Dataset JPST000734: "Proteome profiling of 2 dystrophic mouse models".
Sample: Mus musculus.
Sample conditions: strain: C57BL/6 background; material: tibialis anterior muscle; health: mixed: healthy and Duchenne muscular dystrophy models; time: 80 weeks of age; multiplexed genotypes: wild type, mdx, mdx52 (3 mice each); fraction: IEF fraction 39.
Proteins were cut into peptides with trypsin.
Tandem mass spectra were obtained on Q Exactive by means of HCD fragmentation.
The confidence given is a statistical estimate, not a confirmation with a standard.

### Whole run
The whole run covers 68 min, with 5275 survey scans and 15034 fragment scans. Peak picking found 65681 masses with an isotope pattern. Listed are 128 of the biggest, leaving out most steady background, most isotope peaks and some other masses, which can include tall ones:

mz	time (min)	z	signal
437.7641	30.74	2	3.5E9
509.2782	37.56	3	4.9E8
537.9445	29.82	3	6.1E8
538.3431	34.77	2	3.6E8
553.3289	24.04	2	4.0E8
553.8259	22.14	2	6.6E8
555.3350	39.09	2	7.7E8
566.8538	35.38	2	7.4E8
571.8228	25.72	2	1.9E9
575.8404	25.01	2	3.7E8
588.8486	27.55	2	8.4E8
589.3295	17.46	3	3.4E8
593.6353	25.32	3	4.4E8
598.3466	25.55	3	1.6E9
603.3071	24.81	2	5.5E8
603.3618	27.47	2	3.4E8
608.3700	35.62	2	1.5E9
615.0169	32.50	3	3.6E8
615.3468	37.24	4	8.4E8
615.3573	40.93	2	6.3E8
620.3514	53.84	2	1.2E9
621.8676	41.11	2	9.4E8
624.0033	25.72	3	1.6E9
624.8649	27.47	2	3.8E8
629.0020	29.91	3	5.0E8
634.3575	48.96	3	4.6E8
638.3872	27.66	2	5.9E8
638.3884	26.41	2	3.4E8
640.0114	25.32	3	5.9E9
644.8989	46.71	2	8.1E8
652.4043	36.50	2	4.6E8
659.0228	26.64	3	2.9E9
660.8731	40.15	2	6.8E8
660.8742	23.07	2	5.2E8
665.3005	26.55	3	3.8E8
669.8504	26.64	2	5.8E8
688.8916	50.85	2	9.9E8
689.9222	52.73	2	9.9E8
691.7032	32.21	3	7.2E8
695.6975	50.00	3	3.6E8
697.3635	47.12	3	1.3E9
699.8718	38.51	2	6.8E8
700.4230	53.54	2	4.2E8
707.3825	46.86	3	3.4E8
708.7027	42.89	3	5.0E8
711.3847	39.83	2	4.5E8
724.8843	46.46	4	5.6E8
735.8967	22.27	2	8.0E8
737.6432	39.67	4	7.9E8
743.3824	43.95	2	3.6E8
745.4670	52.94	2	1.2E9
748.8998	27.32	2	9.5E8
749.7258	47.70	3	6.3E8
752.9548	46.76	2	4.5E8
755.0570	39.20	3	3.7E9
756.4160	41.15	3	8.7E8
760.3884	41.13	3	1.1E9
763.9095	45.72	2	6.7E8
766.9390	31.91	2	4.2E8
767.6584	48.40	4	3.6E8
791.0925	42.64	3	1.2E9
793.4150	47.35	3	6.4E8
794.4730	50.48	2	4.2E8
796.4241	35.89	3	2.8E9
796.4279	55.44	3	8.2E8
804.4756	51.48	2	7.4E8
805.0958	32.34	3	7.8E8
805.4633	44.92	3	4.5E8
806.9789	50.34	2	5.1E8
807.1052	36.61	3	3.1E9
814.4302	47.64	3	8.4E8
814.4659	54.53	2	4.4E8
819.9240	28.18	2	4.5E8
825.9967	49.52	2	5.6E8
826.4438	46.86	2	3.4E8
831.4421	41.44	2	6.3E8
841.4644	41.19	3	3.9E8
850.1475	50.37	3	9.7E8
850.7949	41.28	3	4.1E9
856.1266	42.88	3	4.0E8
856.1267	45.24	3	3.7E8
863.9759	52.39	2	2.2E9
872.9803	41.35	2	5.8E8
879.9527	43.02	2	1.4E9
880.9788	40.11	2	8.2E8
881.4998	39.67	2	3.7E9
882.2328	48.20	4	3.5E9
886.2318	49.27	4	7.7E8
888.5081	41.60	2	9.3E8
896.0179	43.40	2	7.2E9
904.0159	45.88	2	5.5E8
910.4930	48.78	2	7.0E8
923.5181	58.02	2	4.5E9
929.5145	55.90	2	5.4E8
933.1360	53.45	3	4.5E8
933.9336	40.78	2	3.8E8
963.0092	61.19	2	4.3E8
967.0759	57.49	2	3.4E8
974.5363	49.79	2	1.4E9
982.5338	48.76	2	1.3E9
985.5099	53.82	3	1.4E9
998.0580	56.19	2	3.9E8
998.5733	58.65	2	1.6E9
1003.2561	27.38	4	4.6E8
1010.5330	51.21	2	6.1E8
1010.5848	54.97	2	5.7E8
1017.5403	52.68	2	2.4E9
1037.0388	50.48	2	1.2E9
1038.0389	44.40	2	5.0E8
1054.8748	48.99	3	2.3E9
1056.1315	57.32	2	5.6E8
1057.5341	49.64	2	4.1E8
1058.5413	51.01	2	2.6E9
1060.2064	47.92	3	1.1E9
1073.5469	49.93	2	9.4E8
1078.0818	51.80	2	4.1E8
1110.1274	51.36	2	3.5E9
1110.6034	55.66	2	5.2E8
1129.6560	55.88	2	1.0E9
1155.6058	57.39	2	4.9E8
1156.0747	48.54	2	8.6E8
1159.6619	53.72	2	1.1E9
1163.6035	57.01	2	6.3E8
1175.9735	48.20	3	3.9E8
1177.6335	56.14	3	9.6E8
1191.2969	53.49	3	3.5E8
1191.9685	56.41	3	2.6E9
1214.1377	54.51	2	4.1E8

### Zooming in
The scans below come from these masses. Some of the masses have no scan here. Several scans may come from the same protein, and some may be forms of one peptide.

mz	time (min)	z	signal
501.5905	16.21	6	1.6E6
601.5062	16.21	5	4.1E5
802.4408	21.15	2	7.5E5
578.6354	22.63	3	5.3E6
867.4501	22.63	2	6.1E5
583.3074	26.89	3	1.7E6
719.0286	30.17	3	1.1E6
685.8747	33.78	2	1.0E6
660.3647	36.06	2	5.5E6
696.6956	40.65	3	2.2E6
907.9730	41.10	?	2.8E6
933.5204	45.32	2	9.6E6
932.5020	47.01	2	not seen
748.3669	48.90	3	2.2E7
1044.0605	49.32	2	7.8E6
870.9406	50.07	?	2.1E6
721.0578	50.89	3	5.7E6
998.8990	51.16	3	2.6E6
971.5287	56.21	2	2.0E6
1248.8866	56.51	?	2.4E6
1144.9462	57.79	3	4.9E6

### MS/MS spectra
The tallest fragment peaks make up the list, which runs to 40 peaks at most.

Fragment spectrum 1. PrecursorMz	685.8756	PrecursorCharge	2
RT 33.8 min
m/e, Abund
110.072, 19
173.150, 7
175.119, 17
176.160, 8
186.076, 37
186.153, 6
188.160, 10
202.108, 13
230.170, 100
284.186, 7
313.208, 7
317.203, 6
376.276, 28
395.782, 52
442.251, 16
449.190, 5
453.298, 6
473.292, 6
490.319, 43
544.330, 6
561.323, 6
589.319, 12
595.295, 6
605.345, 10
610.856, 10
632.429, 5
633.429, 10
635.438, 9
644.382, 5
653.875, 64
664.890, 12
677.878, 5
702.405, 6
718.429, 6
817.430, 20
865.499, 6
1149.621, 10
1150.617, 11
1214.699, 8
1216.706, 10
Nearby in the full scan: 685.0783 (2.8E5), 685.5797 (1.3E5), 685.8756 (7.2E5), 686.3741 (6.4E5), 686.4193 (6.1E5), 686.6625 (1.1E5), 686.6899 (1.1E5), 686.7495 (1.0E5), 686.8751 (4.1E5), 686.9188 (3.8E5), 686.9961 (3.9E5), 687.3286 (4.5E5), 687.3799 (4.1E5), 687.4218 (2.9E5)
Top hit: (+229.16)-M(+15.99)EFIDNK(+229.16) [0.99]
Protein: Serum response factor (Srf, Q9JM73)
Explained peaks:
y1: 376.276
y2: 490.319
y3: 605.345
y4: 718.429
y5: 865.499
y2-NH3: 473.292
b2-CH4SO: 442.251
b3-CH4SO: 589.319
b4-CH4SO: 702.405
b5-CH4SO: 817.430
prec-CH4SO++: 653.875
intact tag: 230.170

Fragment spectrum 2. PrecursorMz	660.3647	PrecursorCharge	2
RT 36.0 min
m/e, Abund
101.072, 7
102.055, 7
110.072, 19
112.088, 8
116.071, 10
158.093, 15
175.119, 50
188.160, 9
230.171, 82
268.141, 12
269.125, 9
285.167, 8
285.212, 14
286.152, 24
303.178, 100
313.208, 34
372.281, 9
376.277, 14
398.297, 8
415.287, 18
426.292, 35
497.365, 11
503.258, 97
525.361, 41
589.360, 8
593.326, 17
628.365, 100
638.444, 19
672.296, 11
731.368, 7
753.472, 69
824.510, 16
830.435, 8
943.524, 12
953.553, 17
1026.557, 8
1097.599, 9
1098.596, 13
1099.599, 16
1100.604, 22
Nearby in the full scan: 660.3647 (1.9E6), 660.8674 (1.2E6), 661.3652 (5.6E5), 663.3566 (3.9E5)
Top hit: (+229.16)-M(+15.99)LVLDAEQR [0.99]
Protein: Mitogen-activated protein kinase 12 (Mapk12, O08911)
Explained peaks:
y1: 175.119
y2: 303.178
y4: 503.258
y6: 731.368
y7: 830.435
y8: 943.524
b3: 589.360
y1-NH3: 158.093
y2-H2O: 285.167
y2-NH3: 286.152
b2-CH4SO: 426.292
b3-CH4SO: 525.361
b4-CH4SO: 638.444
b5-CH4SO: 753.472
b6-CH4SO: 824.510
b7-CH4SO: 953.553
prec-CH4SO++: 628.365
imm Q: 101.072
imm E: 102.055
imm R-NH3: 112.088
intact tag: 230.171

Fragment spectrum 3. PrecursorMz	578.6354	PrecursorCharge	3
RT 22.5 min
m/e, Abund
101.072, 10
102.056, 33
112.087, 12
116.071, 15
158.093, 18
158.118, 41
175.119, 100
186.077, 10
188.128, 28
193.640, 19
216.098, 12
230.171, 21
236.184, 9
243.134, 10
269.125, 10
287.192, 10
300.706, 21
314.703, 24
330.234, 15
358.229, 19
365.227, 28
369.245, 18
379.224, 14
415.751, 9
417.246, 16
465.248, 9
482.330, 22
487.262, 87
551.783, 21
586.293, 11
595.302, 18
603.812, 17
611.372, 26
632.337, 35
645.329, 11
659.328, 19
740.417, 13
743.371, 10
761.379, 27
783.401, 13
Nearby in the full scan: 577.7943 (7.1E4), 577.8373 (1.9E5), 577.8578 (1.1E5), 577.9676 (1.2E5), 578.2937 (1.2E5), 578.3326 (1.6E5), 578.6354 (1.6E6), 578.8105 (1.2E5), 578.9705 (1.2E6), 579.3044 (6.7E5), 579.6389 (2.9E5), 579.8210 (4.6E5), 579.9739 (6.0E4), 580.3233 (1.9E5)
Top hit: (+229.16)-RLEETDESQLER [0.99]
Protein: Titin (Ttn, A2ASS6)
Explained peaks:
y1: 175.119
y3: 417.246
y5: 632.337
y6: 761.379
b1++: 193.640
b3++: 314.703
b4++: 379.224
b6++: 487.262
b7++: 551.783
b8++: 595.302
b9++: 659.328
y1-NH3: 158.093
y6-H2O: 743.371
b2-NH3: 482.330
b3-NH3: 611.372
b4-NH3: 740.417
b8-H2O++: 586.293
int. SQ: 216.098
int. LE: 243.134
imm Q: 101.072
imm E: 102.056
imm R-NH3: 112.087
intact tag: 230.171

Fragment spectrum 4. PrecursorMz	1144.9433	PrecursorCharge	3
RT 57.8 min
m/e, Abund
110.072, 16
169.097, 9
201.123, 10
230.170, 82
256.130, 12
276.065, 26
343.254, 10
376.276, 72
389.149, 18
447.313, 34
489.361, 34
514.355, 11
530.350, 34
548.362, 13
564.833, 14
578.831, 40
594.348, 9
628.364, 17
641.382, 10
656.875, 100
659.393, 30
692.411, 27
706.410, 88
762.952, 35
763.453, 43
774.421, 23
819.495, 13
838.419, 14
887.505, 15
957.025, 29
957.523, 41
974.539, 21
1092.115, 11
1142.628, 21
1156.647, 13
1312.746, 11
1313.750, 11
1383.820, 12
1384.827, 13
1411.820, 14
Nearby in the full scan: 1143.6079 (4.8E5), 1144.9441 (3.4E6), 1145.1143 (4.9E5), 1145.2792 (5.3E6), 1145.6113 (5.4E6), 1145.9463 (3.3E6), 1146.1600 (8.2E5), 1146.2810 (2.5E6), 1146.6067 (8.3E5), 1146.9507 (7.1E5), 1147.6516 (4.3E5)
Top hit: (+229.16)-LGRPSLSSEVGVIIC(+57.02)DISNPASLDEM(+15.99)AK(+229.16) [0.90]
Protein: Saccharopine dehydrogenase-like oxidoreductase (Sccpdh, Q8R127)
Explained peaks:
y1: 376.276
y2: 447.313
y3: 594.348
y5: 838.419
b1: 343.254
b9: 1156.647
b9++: 578.831
b10++: 628.364
b11: 1312.746
b11++: 656.875
b12: 1411.820
b12++: 706.410
b13++: 762.952
b14++: 819.495
b16++: 957.025
y3-CH4SO: 530.350
y4-CH4SO: 659.393
y5-CH4SO: 774.421
y6-CH4SO: 887.505
y7-CH4SO: 974.539
y9-CH4SO: 1142.628
a12: 1383.820
int. PA: 169.097
int. SL: 201.123
int. PAS: 256.130
int. C(+57.02)D: 276.065
int. IC(+57.02)D: 389.149
intact tag: 230.170
b13++ iso1: 763.453
b16++ iso1: 957.523
b11 iso1: 1313.750
a12 iso1: 1384.827

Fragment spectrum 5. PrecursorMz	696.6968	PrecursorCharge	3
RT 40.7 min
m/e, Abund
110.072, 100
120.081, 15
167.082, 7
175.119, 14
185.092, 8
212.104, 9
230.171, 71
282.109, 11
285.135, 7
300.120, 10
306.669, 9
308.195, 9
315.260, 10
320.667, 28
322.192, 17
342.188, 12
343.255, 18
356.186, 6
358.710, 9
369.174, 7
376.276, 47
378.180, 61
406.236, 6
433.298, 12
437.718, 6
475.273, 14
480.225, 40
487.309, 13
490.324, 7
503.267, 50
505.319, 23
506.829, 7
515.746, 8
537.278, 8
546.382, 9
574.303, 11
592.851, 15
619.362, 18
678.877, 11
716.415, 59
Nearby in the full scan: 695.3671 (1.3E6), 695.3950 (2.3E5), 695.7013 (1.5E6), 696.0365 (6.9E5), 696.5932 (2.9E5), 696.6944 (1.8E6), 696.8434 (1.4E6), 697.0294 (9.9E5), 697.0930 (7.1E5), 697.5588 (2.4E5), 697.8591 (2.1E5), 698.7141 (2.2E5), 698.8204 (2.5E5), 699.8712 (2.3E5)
Top hit: (+229.16)-LFH(+15.99)VSEDPSDPNEK(+229.16) [0.90]
Protein: Glycogen debranching enzyme (Agl, F8VPN4)
Explained peaks:
y1: 376.276
y2: 505.319
y3: 619.362
y4: 716.415
y4++: 358.710
b1: 343.255
b2: 490.324
b3++: 322.192
b7++: 537.278
y2-H2O: 487.309
b5-H2O++: 406.236
a1: 315.260
int. PS-H2O: 167.082
int. PS: 185.092
int. PN: 212.104
int. DPS-H2O: 282.109
int. DPS: 300.120
imm H: 110.072
imm F: 120.081
intact tag: 230.171

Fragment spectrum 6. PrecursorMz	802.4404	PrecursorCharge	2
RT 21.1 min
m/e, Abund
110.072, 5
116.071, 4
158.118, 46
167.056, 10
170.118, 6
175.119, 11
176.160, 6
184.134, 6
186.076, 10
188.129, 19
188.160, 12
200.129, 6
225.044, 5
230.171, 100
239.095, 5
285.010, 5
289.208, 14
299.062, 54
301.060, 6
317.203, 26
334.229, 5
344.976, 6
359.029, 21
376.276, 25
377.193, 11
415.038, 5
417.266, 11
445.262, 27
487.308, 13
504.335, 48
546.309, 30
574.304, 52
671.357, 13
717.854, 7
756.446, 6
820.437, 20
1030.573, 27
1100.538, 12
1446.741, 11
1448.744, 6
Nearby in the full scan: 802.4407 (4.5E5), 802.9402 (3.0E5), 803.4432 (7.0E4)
Top hit: (+229.16)-SQEPISNDQK(+229.16) [0.99]
Protein: Protein LYRIC (Mtdh, Q80WJ7)
Explained peaks:
y1: 376.276
y2: 504.335
y5: 820.437
y7: 1030.573
b1: 317.203
b2: 445.262
b3: 574.304
b4: 671.357
b8: 1100.538
y2-NH3: 487.308
a1: 289.208
a2: 417.266
a3: 546.309
intact tag: 230.171

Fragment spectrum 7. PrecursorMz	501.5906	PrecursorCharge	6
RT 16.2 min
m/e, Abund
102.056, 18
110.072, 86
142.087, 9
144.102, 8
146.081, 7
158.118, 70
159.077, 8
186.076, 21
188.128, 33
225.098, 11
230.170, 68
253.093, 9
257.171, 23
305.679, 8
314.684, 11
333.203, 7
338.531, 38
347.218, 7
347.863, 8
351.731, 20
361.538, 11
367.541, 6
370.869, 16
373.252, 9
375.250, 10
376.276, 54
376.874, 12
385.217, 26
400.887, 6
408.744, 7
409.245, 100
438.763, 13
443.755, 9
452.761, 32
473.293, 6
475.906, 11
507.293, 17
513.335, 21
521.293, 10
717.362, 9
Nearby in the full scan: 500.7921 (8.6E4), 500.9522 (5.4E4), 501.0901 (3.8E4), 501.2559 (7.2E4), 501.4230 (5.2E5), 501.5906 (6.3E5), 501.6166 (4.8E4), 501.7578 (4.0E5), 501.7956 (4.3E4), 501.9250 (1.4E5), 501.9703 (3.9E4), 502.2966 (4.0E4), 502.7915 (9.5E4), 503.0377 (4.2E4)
Top hit: (+229.16)-K(+229.16)DDSHSAEDSEDEK(+229.16)DDHK(+229.16) selected as M+1 [0.90]
Protein: Nuclear ubiquitous casein and cyclin-dependent kinase substrate 1 (Nucks1, Q80XU3)
Explained peaks:
y1: 376.276
y2: 513.335
y2++: 257.171
y3++: 314.684
b2++: 351.731
b3++: 409.245
b4++: 452.761
b5++: 521.293
b5+++: 347.863
b6+++: 376.874
y3-H2O++: 305.679
b4-H2O++: 443.755
int. SA: 159.077
int. SH: 225.098
int. DH: 253.093
int. K(+229.16)D: 473.293
int. DEK(+229.16)D: 717.362
imm E: 102.056
imm H: 110.072
intact tag: 230.170

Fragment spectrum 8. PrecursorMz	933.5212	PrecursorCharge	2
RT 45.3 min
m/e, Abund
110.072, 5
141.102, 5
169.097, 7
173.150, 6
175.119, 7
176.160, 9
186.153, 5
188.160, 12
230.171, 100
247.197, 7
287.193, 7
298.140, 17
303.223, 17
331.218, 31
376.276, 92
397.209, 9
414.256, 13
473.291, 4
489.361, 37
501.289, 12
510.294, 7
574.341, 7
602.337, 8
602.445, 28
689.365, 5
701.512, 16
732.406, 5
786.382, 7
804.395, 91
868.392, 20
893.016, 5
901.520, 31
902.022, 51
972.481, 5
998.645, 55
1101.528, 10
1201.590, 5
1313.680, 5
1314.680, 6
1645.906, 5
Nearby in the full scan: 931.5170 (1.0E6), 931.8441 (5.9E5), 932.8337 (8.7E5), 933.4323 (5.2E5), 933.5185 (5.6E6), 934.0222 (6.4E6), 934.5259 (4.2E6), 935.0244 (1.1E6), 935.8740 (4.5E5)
Top hit: (+229.16)-TM(+15.99)STSDPAEVLIK(+229.16) [0.99]
Protein: Protein LYRIC (Mtdh, Q80WJ7)
Explained peaks:
y1: 376.276
y2: 489.361
y3: 602.445
y4: 701.512
y7: 998.645
b1: 331.218
b6: 868.392
b2-CH4SO: 414.256
b3-CH4SO: 501.289
b4-CH4SO: 602.337
b5-CH4SO: 689.365
b6-CH4SO: 804.395
b8-CH4SO: 972.481
b9-CH4SO: 1101.528
b11-CH4SO: 1313.680
a1: 303.223
prec-CH4SO++: 901.520
int. PAE: 298.140
int. PAEV: 397.209
int. PAEVL: 510.294
intact tag: 230.171
prec-CH4SO++ iso1: 902.022
b11-CH4SO iso1: 1314.680

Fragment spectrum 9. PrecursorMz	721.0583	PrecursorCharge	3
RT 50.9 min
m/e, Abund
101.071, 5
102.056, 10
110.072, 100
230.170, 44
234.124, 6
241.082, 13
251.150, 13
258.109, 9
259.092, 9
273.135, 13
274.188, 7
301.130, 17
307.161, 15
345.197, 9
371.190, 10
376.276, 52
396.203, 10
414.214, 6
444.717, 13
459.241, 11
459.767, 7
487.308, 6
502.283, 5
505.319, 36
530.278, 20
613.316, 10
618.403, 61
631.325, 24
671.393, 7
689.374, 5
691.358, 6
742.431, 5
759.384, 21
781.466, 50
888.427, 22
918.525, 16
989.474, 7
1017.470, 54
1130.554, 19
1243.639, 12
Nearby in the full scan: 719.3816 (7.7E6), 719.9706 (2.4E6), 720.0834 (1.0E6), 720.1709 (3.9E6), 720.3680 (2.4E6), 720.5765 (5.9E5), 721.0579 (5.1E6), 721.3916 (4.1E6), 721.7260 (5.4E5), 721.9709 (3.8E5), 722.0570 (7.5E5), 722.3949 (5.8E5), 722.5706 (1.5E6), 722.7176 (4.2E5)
Top hit: (+229.16)-DNATQEEILHYLEK(+229.16) [0.99]
Protein: Prosaposin (Psap, Q61207)
Explained peaks:
y1: 376.276
y2: 505.319
y3: 618.403
y4: 781.466
y5: 918.525
y5++: 459.767
b1: 345.197
b2: 459.241
b3: 530.278
b4: 631.325
b5: 759.384
b6: 888.427
b7: 1017.470
b8: 1130.554
b9: 1243.639
y2-H2O: 487.308
b4-H2O: 613.316
a3: 502.283
a7: 989.474
int. EE-H2O: 241.082
int. LH: 251.150
int. QE: 258.109
int. EE: 259.092
int. HY-CO: 273.135
int. HY: 301.130
int. LHY: 414.214
imm Q: 101.071
imm E: 102.056
imm H: 110.072
intact tag: 230.170

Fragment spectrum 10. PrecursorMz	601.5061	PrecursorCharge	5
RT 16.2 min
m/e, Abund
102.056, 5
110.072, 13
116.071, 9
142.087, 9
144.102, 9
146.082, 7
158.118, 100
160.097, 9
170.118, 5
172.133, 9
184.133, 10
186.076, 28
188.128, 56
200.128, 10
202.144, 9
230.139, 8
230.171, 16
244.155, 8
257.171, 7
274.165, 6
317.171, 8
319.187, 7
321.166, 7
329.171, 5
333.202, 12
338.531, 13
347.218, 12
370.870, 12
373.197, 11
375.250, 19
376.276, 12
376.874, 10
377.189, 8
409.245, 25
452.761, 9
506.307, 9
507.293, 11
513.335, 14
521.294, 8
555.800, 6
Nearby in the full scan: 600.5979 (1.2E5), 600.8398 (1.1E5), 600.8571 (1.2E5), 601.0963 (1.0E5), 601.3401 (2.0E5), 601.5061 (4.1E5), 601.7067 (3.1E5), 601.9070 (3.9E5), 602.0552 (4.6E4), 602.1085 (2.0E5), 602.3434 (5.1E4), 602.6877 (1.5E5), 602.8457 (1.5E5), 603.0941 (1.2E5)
Top hit: (+229.16)-K(+229.16)DDSHSAEDSEDEK(+229.16)DDHK(+229.16) [0.90]
Protein: Nuclear ubiquitous casein and cyclin-dependent kinase substrate 1 (Nucks1, Q80XU3)
Explained peaks:
y1: 376.276
y2: 513.335
y2++: 257.171
b3++: 409.245
b4++: 452.761
b5++: 521.294
b6+++: 376.874
b6-H2O++: 555.800
imm E: 102.056
imm H: 110.072
intact tag: 230.171

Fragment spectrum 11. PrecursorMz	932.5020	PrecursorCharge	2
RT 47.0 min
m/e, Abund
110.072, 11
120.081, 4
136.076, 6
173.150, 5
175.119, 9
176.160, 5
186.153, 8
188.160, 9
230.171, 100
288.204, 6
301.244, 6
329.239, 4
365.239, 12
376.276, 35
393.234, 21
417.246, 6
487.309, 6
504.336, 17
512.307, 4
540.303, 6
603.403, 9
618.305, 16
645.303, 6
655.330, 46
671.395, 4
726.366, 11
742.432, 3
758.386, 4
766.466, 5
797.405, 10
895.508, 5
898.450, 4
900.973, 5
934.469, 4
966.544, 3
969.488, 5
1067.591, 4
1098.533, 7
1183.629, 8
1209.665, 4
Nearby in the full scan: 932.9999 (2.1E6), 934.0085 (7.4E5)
Top hit: (+229.16)-YFDAATAEYVQK(+229.16) [0.99]
Protein: Fructose-1,6-bisphosphatase isozyme 2 (Fbp2, P70695)
Explained peaks:
y1: 376.276
y2: 504.336
y3: 603.403
y4: 766.466
y5: 895.508
y6: 966.544
y7: 1067.591
y9: 1209.665
b1: 393.234
b2: 540.303
b3: 655.330
b4: 726.366
b5: 797.405
b6: 898.450
b7: 969.488
b8: 1098.533
y2-NH3: 487.309
a1: 365.239
a2: 512.307
imm F: 120.081
imm Y: 136.076
intact tag: 230.171

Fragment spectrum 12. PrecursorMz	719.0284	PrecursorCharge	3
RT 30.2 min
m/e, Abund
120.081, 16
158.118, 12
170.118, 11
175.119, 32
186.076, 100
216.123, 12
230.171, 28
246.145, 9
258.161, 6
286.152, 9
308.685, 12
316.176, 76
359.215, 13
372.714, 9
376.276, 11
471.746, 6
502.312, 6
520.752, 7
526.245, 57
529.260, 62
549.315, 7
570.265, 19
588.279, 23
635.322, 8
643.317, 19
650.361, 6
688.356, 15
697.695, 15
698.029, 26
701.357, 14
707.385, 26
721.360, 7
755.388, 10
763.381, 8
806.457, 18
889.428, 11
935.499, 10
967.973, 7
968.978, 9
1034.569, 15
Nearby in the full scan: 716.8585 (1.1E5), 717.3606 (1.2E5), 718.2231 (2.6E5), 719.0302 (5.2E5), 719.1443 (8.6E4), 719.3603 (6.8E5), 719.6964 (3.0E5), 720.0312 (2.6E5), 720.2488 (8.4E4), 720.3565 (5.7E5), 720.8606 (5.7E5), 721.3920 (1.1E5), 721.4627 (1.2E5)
Top hit: (+229.16)-EREQM(+15.99)SDVEVGTFVQR [0.99]
Protein: Enoyl-CoA hydratase domain-containing protein 2, mitochondrial (Echdc2, Q3TLP5)
Explained peaks:
y1: 175.119
y4: 549.315
y5: 650.361
y6: 707.385
y7: 806.457
y8: 935.499
y9: 1034.569
b1: 359.215
b2++: 258.161
y2-NH3: 286.152
b4-NH3: 755.388
prec-CH4SO+++: 697.695
imm F: 120.081
intact tag: 230.171
prec-CH4SO+++ iso1: 698.029

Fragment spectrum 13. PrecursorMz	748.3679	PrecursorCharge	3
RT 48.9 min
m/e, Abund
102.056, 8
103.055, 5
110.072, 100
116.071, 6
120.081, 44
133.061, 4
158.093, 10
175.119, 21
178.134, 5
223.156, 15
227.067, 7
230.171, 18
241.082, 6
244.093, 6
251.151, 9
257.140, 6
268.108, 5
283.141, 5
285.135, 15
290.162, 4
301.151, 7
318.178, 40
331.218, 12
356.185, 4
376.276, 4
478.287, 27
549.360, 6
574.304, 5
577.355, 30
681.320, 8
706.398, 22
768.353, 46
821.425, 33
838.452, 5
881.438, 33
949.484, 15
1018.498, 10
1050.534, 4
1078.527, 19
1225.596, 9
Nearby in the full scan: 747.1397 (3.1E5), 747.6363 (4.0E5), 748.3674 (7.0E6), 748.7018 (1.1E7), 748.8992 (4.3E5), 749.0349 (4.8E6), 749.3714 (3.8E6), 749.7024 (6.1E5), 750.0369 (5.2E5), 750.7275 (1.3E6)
Top hit: (+229.16)-TFVEDQEFHISSFEE(+14.02)R [0.90]
Protein: Titin (Ttn, A2ASS6)
Explained peaks:
y1: 175.119
y2: 318.178
y5: 681.320
y6: 768.353
y7: 881.438
y8: 1018.498
b1: 331.218
b2: 478.287
b3: 577.355
b4: 706.398
b5: 821.425
b6: 949.484
b7: 1078.527
b8: 1225.596
y1-NH3: 158.093
y2-NH3: 301.151
a3: 549.360
a7: 1050.534
int. HI-CO: 223.156
int. DQ: 244.093
int. HI: 251.151
int. FH-CO: 257.140
int. FH: 285.135
imm E: 102.056
imm H: 110.072
imm F: 120.081
intact tag: 230.171

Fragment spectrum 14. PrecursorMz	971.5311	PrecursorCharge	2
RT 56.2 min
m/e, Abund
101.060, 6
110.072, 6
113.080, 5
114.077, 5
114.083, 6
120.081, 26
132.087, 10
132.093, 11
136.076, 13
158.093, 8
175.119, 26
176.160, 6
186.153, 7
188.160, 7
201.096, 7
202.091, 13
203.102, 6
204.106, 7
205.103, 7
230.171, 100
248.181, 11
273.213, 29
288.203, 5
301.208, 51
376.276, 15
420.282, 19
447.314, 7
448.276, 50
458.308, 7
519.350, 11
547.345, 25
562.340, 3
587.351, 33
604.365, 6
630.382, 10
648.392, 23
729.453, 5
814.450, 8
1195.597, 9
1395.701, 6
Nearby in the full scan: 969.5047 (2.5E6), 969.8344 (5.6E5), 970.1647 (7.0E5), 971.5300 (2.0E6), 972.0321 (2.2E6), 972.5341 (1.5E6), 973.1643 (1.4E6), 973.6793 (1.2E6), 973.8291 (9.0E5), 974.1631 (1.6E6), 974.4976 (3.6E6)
Top hit: (+229.16)-AFVTVGTTSFDELVAR [0.99]
Protein: UDP-N-acetylglucosamine transferase subunit ALG13 (Alg13, Q9D8C3)
Explained peaks:
y1: 175.119
y4: 458.308
y5: 587.351
y11: 1195.597
y13: 1395.701
b1: 301.208
b2: 448.276
b3: 547.345
b4: 648.392
y1-NH3: 158.093
b4-H2O: 630.382
b5-H2O: 729.453
a1: 273.213
a2: 420.282
a3: 519.350
int. TT: 203.102
imm F: 120.081
intact tag: 230.171

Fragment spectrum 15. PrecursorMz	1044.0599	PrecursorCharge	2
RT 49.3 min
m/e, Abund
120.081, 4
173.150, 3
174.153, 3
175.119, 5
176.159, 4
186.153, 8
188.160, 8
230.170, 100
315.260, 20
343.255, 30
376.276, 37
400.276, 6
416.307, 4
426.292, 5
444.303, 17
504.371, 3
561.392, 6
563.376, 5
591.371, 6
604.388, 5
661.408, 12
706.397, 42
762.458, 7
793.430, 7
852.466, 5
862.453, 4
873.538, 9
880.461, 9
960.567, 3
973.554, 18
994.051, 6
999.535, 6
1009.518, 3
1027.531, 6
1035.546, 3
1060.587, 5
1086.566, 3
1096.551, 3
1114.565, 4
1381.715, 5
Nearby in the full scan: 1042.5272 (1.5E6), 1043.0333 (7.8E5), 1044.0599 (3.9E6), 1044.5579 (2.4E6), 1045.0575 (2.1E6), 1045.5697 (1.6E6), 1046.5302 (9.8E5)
Top hit: (+229.16)-LTFDSSFSPNTGK(+100.02)K(+229.16) [0.90]
Protein: Non-selective voltage-gated ion channel VDAC1 (Vdac1, Q60932)
Explained peaks:
y1: 376.276
y2: 604.388
y3: 661.408
y4: 762.458
y6: 973.554
y7: 1060.587
y10: 1381.715
b1: 343.255
b2: 444.303
b3: 591.371
b4: 706.397
b5: 793.430
b6: 880.461
b7: 1027.531
b8: 1114.565
b2-H2O: 426.292
b6-H2O: 862.453
b7-H2O: 1009.518
b8-H2O: 1096.551
a1: 315.260
a2: 416.307
a3: 563.376
a6: 852.466
a7: 999.535
a8: 1086.566
prec-NH3++: 1035.546
imm F: 120.081
intact tag: 230.170

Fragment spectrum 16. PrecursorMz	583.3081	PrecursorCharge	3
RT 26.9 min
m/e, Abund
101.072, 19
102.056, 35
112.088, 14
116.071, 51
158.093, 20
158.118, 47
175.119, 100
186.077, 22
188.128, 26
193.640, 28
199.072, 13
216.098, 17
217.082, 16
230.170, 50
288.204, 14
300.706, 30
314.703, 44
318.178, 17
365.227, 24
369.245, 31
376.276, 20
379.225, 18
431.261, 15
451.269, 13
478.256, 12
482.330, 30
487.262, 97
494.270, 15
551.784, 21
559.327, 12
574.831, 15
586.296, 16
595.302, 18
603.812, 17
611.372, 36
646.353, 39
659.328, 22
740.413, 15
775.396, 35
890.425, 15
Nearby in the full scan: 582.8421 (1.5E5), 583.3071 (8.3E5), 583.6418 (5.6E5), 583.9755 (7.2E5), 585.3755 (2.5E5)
Relative to scan 3, the neutral mass is about 14.02 Da heavier. Recurring here: scan 3's b1++, b3++, b4++, b6++, b7++, b8++, b9++ and y1. Moved by the same mass: that scan's y3 to 431.261, y5 to 646.353, y6 to 775.396.
Top hit: (+229.16)-RLEETDESQLE(+14.02)R [0.90]
Protein: Titin (Ttn, A2ASS6)
Explained peaks:
y1: 175.119
y2: 318.178
y3: 431.261
y4: 559.327
y5: 646.353
y6: 775.396
y7: 890.425
b1++: 193.640
b3++: 314.703
b4++: 379.225
b6++: 487.262
b7++: 551.784
b8++: 595.302
b9++: 659.328
y1-NH3: 158.093
b2-NH3: 482.330
b3-NH3: 611.372
b4-NH3: 740.413
b6-H2O++: 478.256
b8-H2O++: 586.296
int. TD-H2O: 199.072
int. SQ: 216.098
int. TD: 217.082
imm Q: 101.072
imm E: 102.056
imm R-NH3: 112.088
intact tag: 230.170

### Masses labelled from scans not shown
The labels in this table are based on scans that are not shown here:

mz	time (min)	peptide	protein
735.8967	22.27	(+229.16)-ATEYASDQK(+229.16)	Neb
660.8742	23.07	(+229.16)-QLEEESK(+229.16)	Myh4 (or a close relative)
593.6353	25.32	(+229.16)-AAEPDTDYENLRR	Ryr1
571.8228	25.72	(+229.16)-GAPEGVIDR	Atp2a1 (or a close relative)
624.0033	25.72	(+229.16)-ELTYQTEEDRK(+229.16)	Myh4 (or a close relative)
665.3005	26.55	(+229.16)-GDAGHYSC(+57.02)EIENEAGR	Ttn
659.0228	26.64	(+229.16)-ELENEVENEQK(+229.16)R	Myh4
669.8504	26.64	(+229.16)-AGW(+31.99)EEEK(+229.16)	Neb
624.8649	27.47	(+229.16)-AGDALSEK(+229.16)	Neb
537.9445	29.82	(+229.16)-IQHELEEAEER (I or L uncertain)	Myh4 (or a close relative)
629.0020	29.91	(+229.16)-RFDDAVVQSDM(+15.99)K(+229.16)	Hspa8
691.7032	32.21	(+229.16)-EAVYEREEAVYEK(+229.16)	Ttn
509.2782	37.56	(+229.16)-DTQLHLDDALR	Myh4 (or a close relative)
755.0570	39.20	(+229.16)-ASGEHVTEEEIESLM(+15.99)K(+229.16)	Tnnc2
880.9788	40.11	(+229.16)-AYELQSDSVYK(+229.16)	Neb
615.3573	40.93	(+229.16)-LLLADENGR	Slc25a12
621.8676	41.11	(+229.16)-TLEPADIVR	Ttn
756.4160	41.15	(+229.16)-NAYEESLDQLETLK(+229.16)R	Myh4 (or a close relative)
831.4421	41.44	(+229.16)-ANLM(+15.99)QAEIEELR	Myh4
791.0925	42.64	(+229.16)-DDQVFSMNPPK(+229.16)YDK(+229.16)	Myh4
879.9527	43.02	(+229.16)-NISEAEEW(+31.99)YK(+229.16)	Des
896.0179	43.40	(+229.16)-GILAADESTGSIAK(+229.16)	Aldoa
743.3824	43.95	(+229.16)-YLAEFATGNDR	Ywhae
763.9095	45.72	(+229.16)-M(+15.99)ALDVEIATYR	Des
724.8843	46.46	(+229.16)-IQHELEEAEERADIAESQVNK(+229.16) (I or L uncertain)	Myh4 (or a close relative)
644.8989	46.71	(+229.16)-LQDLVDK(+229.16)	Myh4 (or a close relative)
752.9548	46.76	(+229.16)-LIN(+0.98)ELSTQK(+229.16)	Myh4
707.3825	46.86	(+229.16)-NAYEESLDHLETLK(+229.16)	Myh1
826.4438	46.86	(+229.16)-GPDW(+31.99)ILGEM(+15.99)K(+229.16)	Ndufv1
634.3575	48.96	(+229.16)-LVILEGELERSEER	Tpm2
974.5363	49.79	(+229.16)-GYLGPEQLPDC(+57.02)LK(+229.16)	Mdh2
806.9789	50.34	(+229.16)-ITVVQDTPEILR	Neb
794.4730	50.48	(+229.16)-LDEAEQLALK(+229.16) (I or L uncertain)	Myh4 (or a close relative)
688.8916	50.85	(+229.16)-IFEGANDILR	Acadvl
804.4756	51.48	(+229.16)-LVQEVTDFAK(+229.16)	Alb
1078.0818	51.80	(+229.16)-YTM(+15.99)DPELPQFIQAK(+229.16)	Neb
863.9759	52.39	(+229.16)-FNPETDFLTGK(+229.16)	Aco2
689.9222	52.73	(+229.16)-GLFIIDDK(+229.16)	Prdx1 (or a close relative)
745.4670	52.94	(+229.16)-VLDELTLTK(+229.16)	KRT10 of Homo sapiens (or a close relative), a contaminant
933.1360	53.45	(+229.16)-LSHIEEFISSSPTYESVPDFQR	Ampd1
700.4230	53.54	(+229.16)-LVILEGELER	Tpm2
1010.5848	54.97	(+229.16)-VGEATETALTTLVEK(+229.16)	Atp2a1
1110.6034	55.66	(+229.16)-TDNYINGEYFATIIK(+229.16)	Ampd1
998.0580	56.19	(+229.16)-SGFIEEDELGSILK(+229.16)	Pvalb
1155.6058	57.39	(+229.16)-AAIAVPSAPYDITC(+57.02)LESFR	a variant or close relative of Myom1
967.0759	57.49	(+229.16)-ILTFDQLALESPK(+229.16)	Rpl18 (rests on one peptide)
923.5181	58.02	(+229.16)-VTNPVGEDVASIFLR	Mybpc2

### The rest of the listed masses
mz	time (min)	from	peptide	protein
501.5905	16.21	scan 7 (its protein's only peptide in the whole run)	(+229.16)-K(+229.16)DDSHSAEDSEDEK(+229.16)DDHK(+229.16) selected as M+1	Nucks1 (rests on one peptide)
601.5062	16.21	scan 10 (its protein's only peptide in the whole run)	(+229.16)-K(+229.16)DDSHSAEDSEDEK(+229.16)DDHK(+229.16)	Nucks1 (rests on one peptide)
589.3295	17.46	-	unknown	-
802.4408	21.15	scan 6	(+229.16)-SQEPISNDQK(+229.16)	Mtdh
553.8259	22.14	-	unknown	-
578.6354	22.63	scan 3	(+229.16)-RLEETDESQLER	Ttn
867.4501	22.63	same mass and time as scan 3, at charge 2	(+229.16)-RLEETDESQLER	Ttn
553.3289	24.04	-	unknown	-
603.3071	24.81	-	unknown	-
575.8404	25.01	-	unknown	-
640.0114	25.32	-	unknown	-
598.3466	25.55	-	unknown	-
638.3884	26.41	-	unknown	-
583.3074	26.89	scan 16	(+229.16)-RLEETDESQLE(+14.02)R	Ttn
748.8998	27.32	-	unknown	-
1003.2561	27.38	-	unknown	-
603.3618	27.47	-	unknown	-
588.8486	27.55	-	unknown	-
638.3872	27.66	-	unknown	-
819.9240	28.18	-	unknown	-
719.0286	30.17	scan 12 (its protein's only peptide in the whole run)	(+229.16)-EREQM(+15.99)SDVEVGTFVQR	Echdc2 (rests on one peptide)
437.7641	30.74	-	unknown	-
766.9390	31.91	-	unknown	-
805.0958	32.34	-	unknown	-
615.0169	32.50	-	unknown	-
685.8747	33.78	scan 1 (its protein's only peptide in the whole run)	(+229.16)-M(+15.99)EFIDNK(+229.16)	Srf (rests on one peptide)
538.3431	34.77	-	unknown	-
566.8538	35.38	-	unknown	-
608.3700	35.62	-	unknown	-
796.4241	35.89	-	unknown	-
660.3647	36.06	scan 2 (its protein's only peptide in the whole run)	(+229.16)-M(+15.99)LVLDAEQR	Mapk12 (rests on one peptide)
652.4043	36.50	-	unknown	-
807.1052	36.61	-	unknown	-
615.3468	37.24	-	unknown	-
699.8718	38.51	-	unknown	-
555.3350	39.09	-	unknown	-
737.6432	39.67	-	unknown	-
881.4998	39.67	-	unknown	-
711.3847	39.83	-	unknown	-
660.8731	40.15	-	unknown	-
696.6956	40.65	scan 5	(+229.16)-LFH(+15.99)VSEDPSDPNEK(+229.16)	Agl
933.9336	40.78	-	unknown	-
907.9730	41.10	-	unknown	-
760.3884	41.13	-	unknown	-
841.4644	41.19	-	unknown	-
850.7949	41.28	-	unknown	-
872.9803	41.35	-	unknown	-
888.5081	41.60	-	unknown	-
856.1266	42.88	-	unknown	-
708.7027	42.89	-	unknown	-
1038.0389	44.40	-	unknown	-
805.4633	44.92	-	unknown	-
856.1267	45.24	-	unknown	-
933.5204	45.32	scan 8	(+229.16)-TM(+15.99)STSDPAEVLIK(+229.16)	Mtdh
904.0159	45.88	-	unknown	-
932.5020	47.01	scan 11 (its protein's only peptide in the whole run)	(+229.16)-YFDAATAEYVQK(+229.16)	Fbp2 (rests on one peptide)
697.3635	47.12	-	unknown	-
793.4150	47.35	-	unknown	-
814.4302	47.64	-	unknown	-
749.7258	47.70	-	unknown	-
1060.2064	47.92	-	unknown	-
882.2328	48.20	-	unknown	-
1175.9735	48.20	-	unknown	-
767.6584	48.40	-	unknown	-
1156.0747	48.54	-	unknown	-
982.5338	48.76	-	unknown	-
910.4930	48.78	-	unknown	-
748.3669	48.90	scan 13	(+229.16)-TFVEDQEFHISSFEE(+14.02)R	Ttn
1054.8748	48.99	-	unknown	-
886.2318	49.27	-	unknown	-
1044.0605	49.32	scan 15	(+229.16)-LTFDSSFSPNTGK(+100.02)K(+229.16)	Vdac1
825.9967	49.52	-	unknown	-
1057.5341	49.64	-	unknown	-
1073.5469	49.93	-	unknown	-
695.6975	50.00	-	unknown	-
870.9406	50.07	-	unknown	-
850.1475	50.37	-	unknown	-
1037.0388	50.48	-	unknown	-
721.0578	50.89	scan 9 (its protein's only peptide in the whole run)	(+229.16)-DNATQEEILHYLEK(+229.16)	Psap (rests on one peptide)
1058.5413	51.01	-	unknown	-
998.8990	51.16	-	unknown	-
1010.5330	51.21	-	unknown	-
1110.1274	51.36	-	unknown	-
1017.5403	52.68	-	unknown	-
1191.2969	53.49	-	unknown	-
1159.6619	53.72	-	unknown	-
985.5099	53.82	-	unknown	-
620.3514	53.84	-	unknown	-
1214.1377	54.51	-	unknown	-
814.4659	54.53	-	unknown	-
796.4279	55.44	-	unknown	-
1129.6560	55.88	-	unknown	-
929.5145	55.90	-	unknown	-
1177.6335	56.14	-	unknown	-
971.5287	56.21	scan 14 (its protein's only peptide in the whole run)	(+229.16)-AFVTVGTTSFDELVAR	Alg13 (rests on one peptide)
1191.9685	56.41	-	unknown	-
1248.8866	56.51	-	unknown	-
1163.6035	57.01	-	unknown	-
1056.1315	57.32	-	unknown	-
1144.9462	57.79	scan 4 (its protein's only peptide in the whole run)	(+229.16)-LGRPSLSSEVGVIIC(+57.02)DISNPASLDEM(+15.99)AK(+229.16)	Sccpdh (rests on one peptide)
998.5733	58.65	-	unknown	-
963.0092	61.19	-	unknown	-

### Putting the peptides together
- Scans 3, 13 and 16: 2 peptides of Titin (Ttn, A2ASS6). These scans cover residues 1240-1255 and 1448-1459 of its 35213 residues.
- Scans 6 and 8: 2 peptides of Protein LYRIC (Mtdh, Q80WJ7). These scans cover residues 412-421 and 489-501 of its 579 residues.